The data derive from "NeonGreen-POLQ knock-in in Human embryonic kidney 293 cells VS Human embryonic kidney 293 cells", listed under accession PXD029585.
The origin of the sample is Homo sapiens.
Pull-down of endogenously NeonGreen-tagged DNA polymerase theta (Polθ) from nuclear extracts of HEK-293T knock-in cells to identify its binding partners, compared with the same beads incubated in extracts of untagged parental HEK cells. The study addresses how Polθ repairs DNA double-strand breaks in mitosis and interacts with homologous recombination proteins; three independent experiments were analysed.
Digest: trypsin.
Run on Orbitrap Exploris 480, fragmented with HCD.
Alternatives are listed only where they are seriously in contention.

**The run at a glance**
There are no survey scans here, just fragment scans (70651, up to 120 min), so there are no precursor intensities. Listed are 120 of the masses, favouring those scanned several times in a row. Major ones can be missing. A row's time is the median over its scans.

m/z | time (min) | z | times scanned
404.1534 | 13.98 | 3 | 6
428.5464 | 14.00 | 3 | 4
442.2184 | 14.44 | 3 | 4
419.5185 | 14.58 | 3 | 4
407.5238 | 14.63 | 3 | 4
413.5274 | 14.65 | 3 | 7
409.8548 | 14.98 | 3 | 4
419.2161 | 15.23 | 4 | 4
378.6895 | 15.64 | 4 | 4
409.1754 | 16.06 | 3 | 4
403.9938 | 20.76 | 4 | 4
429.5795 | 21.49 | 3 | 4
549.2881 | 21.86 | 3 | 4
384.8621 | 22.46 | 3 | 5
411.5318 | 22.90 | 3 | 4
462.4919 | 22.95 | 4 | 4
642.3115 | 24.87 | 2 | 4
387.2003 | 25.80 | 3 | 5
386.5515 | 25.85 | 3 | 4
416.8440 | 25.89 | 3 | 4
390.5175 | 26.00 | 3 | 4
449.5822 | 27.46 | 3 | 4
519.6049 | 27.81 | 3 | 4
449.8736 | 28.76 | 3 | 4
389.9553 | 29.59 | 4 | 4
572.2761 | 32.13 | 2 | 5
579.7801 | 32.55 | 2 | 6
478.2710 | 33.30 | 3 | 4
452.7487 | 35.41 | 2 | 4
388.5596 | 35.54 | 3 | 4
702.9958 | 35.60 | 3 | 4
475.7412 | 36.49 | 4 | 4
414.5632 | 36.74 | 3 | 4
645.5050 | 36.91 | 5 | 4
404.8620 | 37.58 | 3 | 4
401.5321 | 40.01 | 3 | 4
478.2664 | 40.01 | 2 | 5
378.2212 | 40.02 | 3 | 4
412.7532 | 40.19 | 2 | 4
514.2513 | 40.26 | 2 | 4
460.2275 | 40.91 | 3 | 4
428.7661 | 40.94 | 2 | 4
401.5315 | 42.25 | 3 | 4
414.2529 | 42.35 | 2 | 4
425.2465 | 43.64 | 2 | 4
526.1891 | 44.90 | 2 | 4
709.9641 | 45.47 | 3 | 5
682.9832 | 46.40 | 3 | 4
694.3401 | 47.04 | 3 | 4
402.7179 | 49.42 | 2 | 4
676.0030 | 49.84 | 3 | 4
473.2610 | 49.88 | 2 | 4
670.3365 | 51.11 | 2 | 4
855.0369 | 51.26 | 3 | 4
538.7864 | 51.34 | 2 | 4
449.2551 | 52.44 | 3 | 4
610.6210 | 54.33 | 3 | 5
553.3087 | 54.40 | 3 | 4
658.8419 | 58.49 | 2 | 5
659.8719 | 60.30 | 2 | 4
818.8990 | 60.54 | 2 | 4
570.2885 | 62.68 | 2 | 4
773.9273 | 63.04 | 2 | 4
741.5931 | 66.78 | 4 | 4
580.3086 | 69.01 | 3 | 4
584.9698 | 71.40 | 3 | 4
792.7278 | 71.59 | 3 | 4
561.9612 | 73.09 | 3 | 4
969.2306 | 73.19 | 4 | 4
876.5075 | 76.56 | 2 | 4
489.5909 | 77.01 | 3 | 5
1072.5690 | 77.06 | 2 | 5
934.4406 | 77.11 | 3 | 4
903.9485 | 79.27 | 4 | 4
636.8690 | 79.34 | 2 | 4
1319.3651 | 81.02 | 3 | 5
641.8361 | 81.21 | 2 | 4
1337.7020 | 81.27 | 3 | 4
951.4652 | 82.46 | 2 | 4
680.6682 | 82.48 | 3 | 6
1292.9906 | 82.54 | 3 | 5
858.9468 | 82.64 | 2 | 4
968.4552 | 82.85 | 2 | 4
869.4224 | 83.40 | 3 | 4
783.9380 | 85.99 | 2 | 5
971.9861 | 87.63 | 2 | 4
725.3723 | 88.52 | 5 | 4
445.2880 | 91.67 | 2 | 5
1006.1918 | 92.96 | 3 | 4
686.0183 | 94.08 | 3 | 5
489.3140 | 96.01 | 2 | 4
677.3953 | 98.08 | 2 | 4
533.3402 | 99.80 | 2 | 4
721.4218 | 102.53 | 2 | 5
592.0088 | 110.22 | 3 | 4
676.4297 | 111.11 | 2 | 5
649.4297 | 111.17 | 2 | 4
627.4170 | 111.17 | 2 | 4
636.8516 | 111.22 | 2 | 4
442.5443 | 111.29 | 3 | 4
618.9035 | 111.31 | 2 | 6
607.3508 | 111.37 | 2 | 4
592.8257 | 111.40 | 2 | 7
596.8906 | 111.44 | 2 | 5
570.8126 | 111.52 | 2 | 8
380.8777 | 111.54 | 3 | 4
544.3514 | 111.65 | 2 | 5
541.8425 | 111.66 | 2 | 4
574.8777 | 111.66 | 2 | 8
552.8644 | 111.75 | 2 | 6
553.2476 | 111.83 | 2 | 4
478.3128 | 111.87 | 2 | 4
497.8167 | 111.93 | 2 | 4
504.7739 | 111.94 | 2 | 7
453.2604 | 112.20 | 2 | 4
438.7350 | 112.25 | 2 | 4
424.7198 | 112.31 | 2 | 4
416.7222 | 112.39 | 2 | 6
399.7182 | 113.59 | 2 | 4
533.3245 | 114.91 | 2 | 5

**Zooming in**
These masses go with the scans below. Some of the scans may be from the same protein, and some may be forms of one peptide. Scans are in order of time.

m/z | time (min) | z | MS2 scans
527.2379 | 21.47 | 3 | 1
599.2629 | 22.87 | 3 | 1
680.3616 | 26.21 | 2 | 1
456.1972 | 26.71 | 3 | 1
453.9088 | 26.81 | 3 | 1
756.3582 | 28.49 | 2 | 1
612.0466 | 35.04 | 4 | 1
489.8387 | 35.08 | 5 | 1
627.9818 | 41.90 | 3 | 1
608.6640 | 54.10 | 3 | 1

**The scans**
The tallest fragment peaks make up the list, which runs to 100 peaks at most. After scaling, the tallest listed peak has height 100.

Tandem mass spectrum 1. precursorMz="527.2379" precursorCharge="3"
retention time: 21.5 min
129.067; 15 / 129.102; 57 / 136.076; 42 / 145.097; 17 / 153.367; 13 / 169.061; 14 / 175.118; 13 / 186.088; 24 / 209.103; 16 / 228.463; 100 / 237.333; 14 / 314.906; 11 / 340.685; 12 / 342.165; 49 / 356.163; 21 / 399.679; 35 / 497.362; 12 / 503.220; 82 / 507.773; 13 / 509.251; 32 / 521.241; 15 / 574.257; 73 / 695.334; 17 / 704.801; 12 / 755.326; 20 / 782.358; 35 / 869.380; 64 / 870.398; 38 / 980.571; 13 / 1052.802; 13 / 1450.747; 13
Match: GRSSDAHSSWYNGR
Probability correct: 0.99
Source protein: RNA-binding motif protein, X-linked 2 (RBMX2, Q9Y388)
Peak identities:
503.22  b5
574.26  b6
869.38  y7
136.08  imm. Y
782.36  y6
399.68  b8(2+)
509.25  y4
186.09  b4-NH3(2+)
356.16  b7(2+)
695.33  y5
209.10  internal AH
521.24  parent-H2O(3+)
175.12  y1

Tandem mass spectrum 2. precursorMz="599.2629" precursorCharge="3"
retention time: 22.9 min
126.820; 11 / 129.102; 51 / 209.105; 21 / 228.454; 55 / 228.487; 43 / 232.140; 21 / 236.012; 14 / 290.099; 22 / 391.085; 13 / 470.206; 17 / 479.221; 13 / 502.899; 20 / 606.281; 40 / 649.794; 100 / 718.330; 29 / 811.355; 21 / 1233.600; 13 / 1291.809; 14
Match: SSDAHSSWYNGRSEGR
Probability correct: 0.90
Source protein: RNA-binding motif protein, X-linked 2 (RBMX2, Q9Y388)
Peak identities:
649.79  y11(2+)
606.28  y10(2+)
718.33  y12(2+)
290.10  b3
811.36  y14(2+)
209.11  internal AH
232.14  y2
502.90  y13(3+)

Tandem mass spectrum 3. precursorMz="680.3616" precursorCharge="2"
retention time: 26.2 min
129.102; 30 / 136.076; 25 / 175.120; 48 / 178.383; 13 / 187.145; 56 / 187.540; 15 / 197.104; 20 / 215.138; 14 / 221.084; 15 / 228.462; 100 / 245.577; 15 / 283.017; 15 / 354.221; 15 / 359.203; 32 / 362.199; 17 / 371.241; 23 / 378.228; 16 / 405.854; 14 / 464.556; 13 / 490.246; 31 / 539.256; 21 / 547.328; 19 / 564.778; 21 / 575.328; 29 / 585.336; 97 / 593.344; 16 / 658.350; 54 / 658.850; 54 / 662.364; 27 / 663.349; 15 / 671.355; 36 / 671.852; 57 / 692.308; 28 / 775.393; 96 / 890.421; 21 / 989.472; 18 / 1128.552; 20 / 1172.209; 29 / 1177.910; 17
Match: TIRVDHVSNYR
Probability correct: 0.99
Source protein: RNA-binding motif protein, X-linked 2 (RBMX2, Q9Y388)
Peak identities:
585.34  b5
775.39  y6
671.85  parent-NH3(2+)
187.15  a2
175.12  y1
671.36  parent-H2O(2+)
136.08  imm. Y
371.24  b3
539.26  y4
890.42  y7
564.78  y9-NH3(2+)
1128.55  y9-NH3
989.47  y8
215.14  b2

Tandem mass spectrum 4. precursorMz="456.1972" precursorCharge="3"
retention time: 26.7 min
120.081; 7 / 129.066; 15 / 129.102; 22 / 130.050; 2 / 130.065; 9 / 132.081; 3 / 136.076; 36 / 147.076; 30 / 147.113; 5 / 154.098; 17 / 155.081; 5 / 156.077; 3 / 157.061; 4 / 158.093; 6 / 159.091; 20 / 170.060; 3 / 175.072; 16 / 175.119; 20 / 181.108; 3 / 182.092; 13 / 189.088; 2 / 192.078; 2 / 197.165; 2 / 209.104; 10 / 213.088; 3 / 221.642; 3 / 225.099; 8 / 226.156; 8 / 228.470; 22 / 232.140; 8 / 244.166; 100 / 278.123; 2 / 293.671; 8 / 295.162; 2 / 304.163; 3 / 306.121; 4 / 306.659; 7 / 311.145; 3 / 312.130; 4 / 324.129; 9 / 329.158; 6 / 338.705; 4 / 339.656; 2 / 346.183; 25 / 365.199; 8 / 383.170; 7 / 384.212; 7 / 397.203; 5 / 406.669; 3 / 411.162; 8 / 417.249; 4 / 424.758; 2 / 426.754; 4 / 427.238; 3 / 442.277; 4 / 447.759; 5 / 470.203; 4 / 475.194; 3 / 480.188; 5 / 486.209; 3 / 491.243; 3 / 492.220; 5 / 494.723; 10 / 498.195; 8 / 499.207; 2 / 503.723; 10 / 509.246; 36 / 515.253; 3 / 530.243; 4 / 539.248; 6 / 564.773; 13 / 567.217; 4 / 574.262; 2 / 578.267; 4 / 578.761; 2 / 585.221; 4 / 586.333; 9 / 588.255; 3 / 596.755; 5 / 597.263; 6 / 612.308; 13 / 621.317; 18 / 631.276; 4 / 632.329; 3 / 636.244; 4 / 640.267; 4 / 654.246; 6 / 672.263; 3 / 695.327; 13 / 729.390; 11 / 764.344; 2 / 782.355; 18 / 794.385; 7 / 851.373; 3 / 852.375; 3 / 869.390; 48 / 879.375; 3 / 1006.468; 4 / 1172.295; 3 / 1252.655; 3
Relative to scan 1, the neutral mass is about 213.12 Da lighter. Recurring here: scan 1's y1, y4, y5, y6 and y7.
Match: SSDAHSSWYNGR
Probability correct: 0.99
Source protein: RNA-binding motif protein, X-linked 2 (RBMX2, Q9Y388)
Peak identities:
869.39  y7
136.08  imm. Y
509.25  y4
147.08  a2
346.18  y3
159.09  imm. W
175.12  y1
782.36  y6
175.07  b2
695.33  y5
494.72  y8-H2O(2+)
503.72  y8(2+)
209.10  internal AH
324.13  internal DAH
225.10  internal HS
498.20  b5
232.14  y2
411.16  internal SDAH
383.17  y6-NH3(2+)
539.25  y9(2+)
329.16  y3-NH3
158.09  y1-NH3
654.25  b7-H2O
492.22  y4-NH3
596.76  y10(2+)
480.19  b5-H2O
1006.47  y8
585.22  b6
640.27  y11(2+)
312.13  internal HSS
530.24  y9-H2O(2+)
631.28  y11-H2O(2+)
567.22  b6-H2O
157.06  b2-H2O
588.26  y10-NH3(2+)
852.38  y7-NH3
672.26  b7
851.37  y7-H2O
181.11  internal AH-CO
339.66  y5-NH3(2+)
764.34  y6-H2O

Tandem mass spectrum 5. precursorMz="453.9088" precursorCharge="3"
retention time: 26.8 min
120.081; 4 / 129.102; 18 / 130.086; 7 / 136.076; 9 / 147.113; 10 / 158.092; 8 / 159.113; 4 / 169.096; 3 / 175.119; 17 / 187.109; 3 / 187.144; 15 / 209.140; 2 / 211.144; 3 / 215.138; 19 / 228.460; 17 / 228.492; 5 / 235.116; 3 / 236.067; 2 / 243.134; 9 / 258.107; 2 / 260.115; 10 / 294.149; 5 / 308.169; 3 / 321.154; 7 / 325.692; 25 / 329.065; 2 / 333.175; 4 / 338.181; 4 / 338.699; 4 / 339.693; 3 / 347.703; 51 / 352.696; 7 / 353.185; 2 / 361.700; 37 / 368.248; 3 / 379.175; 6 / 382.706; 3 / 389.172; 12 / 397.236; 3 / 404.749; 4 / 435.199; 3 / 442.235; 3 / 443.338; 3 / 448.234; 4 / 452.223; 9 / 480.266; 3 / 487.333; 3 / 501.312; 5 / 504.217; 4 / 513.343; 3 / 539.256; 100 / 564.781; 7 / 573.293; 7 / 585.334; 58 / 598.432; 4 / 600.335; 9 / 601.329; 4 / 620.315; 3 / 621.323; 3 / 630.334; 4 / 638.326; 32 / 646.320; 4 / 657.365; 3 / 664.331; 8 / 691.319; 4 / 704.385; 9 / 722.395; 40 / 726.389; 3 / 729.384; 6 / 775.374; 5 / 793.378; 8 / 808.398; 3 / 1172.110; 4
Same neutral mass as scan 3, in a different charge state. Shared peaks include that scan's b2, b5, y1 and y4.
Match: TIRVDHVSNYR
Probability correct: 0.99
Source protein: RNA-binding motif protein, X-linked 2 (RBMX2, Q9Y388)
Peak identities:
539.26  y4
585.33  b5
722.40  b6
361.70  b6(2+)
638.33  y5
215.14  b2
175.12  y1
187.14  a2
136.08  imm. Y
704.39  b6-H2O
452.22  y3
158.09  y1-NH3
573.29  y9(2+)
564.78  y9-NH3(2+)
321.15  y2-NH3
352.70  b6-H2O(2+)
338.18  y2
448.23  parent-NH3(3+)
159.11  internal VS-CO
621.32  y10-NH3(2+)
620.32  y5-H2O
187.11  internal VS
435.20  y3-NH3
169.10  internal VS-H2O
353.19  b6-NH3(2+)

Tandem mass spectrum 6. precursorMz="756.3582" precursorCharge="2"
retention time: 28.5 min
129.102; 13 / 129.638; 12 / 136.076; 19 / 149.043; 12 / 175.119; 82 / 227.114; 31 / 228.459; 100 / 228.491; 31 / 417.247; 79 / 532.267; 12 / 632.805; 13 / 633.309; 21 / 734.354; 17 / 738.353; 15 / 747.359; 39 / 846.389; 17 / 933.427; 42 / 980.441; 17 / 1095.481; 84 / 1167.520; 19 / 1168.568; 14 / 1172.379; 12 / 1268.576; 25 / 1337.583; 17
Match: SRTAYSGGAEDLER
Probability correct: 0.99
Source protein: RNA-binding motif protein, X-linked 2 (RBMX2, Q9Y388)
Peak identities:
1095.48  b11
175.12  y1
417.25  y3
933.43  y9
747.36  parent-H2O(2+)
227.11  b2-NH3
1268.58  y12
136.08  imm. Y
1167.52  y11
846.39  y8
980.44  b10
1337.58  b13
532.27  y4

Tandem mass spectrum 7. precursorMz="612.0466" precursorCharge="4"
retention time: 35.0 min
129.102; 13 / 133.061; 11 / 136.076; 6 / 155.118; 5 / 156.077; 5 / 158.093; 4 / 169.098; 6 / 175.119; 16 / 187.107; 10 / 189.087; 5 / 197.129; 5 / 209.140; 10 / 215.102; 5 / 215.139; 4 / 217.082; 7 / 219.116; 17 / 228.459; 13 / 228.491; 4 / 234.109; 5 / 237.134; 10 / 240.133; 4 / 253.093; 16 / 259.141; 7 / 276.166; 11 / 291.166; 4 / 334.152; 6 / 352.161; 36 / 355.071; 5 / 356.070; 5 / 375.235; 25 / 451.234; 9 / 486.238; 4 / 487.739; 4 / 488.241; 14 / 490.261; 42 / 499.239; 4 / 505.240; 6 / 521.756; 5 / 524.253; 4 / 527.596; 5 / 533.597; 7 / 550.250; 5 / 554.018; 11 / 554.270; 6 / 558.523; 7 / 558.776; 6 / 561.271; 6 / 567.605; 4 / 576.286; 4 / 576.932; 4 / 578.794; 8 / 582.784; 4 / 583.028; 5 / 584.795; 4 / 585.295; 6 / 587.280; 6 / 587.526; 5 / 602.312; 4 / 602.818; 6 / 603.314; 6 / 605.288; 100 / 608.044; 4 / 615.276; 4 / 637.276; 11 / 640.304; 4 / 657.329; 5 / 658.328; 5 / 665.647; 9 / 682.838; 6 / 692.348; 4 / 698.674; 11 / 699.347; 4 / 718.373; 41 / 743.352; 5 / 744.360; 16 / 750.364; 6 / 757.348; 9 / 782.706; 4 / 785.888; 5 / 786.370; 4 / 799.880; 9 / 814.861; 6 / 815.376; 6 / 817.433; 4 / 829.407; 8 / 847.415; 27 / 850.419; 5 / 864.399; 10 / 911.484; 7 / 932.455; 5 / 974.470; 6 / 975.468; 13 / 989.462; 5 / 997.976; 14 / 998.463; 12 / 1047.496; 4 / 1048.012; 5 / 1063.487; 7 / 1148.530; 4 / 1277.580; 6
Match: VDHVSNYRAPKDSEEIDDVTR
Probability correct: 0.99
Source protein: RNA-binding motif protein, X-linked 2 (RBMX2, Q9Y388)
Peak identities:
605.29  y5
490.26  y4
718.37  y6
352.16  b3
847.42  y7
375.24  y3
253.09  internal DH
175.12  y1
744.36  y19(3+)
997.98  y17(2+)
698.67  y18(3+)
276.17  y2
209.14  internal HV-CO
864.40  b15(2+)
187.11  a2
237.13  internal HV
799.88  b14(2+)
665.65  y17(3+)
451.23  b4
829.41  y7-H2O
558.52  y19(4+)
1063.49  y9
259.14  y2-NH3
217.08  internal SE
334.15  b3-H2O
136.08  imm. Y
682.84  b12-H2O(2+)
169.10  internal AP
587.28  y5-H2O
558.78  y19(4+) M+1
989.46  y17-NH3(2+)
521.76  b9(2+)
215.10  b2
189.09  internal SE-CO
782.71  y20(3+)
486.24  b8(2+)
158.09  y1-NH3
524.25  y18(4+)

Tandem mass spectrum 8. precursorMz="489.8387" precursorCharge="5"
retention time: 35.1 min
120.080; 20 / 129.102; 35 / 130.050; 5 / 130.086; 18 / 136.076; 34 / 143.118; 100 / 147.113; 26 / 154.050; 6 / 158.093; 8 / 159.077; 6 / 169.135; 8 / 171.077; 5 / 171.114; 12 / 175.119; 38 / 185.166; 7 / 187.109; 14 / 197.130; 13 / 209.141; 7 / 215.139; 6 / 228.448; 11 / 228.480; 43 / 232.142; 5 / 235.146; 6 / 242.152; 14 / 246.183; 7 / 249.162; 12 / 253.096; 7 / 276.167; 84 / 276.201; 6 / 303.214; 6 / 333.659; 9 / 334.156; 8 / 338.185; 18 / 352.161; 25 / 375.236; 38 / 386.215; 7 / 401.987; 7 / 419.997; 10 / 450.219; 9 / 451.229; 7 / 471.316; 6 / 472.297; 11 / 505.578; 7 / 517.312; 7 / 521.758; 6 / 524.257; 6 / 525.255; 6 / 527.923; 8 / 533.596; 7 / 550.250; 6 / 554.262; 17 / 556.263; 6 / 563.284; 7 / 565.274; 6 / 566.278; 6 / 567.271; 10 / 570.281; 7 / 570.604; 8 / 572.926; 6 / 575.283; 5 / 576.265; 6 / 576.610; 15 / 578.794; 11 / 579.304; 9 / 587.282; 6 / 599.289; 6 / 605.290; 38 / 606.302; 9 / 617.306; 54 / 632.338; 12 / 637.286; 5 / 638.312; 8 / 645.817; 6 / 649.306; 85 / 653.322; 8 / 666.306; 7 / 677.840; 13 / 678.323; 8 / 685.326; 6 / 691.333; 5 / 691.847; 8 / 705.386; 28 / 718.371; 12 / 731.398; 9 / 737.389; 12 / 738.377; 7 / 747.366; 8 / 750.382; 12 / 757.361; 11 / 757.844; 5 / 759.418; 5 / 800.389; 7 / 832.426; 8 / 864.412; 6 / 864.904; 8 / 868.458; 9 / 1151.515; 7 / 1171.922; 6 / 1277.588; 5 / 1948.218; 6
The same neutral mass as scan 7, in a different charge state and at about the same time. Recurring here: that scan's b4, b9(2+), b15(2+), y1, y2, y3, y5 and y6.
Match: VDHVSNYRAPKDSEEIDDVTR
Probability correct: 0.99
Source protein: RNA-binding motif protein, X-linked 2 (RBMX2, Q9Y388)
Peak identities:
276.17  y2
175.12  y1
605.29  y5
375.24  y3
136.08  imm. Y
352.16  b3
576.61  b15(3+)
187.11  a2
718.37  y6
334.16  b3-H2O
158.09  y1-NH3
691.85  b12(2+)
570.28  b10(2+)
451.23  b4
533.60  b14(3+)
587.28  y5-H2O
864.41  b15(2+)
521.76  b9(2+)

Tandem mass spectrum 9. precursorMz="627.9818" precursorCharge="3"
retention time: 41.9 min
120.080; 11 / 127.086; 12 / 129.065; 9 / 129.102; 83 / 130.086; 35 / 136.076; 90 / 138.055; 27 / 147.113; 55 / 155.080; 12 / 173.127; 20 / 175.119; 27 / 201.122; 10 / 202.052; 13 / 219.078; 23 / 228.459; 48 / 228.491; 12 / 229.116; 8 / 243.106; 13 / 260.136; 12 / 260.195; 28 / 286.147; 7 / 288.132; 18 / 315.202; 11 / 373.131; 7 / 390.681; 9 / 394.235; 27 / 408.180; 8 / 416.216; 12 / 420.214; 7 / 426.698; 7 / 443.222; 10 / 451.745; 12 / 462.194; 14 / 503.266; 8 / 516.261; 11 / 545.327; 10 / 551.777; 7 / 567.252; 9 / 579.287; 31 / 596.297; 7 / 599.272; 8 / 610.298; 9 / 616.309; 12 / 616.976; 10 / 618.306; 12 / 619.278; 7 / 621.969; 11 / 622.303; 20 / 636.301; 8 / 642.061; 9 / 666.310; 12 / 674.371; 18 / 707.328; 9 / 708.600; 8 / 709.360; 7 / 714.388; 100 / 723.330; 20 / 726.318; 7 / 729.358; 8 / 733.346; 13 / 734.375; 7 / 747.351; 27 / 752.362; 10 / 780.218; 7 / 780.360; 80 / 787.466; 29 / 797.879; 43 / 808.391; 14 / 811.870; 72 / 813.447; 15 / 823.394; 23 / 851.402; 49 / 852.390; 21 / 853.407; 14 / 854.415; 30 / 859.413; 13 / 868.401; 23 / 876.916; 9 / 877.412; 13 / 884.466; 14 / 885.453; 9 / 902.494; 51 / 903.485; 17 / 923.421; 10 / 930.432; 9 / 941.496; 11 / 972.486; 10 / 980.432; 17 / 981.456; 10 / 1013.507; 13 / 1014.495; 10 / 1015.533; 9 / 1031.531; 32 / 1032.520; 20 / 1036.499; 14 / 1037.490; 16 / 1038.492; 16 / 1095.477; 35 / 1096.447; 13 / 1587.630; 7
Relative to scan 6, the neutral mass is about 370.22 Da heavier. The peaks in common include that scan's b10 and b11. Shifted by that mass: that scan's y1 to 545.33 (y4 here), y3 to 787.47 (y6 here), y4 to 902.49 (y7 here).
Match: SRTAYSGGAEDLERELK
Probability correct: 0.99
Source protein: RNA-binding motif protein, X-linked 2 (RBMX2, Q9Y388)
Peak identities:
136.08  imm. Y
129.10  y1-H2O
780.36  b8
811.87  b15(2+)
147.11  y1
902.49  y7
851.40  b9
130.09  y1-NH3
1095.48  b11
1031.53  y8
579.29  b5
787.47  y6
260.20  y2
394.24  y6(2+)
747.35  b14(2+)
868.40  b16(2+)
723.33  b7
622.30  parent-NH3(3+)
674.37  y5
980.43  b10
884.47  y7-H2O
859.41  b16-H2O(2+)
1013.51  y8-H2O
416.22  b4
666.31  b6
451.75  y7(2+)
516.26  y8(2+)
621.97  parent-H2O(3+)
1014.50  y8-NH3
545.33  y4
201.12  internal DL-CO
752.36  a8
885.45  y7-NH3
390.68  b8(2+)
129.07  internal GA
229.12  internal DL
551.78  y9(2+)
286.15  internal ER
373.13  internal GAED

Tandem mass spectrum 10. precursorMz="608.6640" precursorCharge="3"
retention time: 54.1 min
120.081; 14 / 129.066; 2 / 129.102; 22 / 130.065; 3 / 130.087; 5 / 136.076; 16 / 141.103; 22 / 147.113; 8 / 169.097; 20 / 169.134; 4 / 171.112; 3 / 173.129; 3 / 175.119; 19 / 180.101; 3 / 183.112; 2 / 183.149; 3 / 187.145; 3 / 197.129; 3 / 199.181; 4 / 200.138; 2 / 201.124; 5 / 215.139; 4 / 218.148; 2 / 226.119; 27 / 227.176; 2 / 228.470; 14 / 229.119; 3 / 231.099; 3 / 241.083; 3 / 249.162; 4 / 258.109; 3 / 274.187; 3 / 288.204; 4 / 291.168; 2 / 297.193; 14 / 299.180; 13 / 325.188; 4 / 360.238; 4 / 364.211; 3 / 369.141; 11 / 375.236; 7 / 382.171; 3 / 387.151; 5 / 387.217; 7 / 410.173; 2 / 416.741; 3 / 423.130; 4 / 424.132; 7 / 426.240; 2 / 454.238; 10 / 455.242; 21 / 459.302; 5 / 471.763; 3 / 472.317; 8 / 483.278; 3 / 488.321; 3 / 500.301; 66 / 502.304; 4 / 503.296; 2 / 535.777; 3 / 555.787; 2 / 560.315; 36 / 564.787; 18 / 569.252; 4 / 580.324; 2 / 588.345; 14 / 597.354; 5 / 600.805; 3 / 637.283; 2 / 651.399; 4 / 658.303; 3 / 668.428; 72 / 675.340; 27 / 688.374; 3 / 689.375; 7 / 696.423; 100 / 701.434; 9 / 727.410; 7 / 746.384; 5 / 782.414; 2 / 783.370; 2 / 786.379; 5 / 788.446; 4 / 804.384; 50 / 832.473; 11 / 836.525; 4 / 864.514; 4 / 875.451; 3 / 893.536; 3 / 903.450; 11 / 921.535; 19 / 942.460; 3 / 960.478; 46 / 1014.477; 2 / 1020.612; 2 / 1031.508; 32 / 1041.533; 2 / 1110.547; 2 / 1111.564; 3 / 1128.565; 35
Match: RVMIPVPAGVEDGQTVR
Probability correct: 0.99
Source protein: DnaJ homolog subfamily A member 3, mitochondrial (DNAJA3, Q96EY1)
Peak identities:
696.42  b6
668.43  a6
500.30  b4
804.38  y7
960.48  y9
560.32  y5
1128.57  y11
1031.51  y10
226.12  internal PAG
675.34  y6
141.10  internal PA-CO
169.10  internal PA
921.54  b9
175.12  y1
564.79  y11(2+)
120.08  b2-NH3(2+)
299.18  b5(2+)
903.45  y8
375.24  y3
387.22  b3
786.38  y7-H2O
201.12  internal TV
597.35  b5
325.19  internal VPAG
569.25  internal PAGVED
864.51  b8
169.13  internal PV-CO
229.12  internal VE
173.13  internal TV-CO
483.28  b4-NH3
197.13  internal PV
274.19  y2
893.54  a9
942.46  y9-H2O
129.07  internal AG
1014.48  y10-NH3
1110.55  y11-H2O
183.11  internal TV-H2O
1020.61  b10
555.79  y11-H2O(2+)
580.32  b5-NH3
503.30  y4

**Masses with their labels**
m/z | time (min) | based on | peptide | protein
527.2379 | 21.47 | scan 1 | GRSSDAHSSWYNGR | RBMX2
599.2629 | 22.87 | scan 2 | SSDAHSSWYNGRSEGR | RBMX2
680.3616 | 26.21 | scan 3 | TIRVDHVSNYR | RBMX2
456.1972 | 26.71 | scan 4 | SSDAHSSWYNGR | RBMX2
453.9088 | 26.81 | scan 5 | TIRVDHVSNYR | RBMX2
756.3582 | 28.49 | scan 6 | SRTAYSGGAEDLER | RBMX2
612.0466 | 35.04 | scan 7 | VDHVSNYRAPKDSEEIDDVTR | RBMX2
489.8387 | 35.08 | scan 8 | VDHVSNYRAPKDSEEIDDVTR | RBMX2
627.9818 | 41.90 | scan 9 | SRTAYSGGAEDLERELK | RBMX2
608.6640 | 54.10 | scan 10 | RVMIPVPAGVEDGQTVR | DNAJA3

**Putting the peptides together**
- Scans 1, 2, 3, 4, 5, 6, 7, 8 and 9: 7 peptides of RNA-binding motif protein, X-linked 2 (RBMX2, Q9Y388). These scans cover residues 106-129, 227-243 and 270-287 of its 322 residues.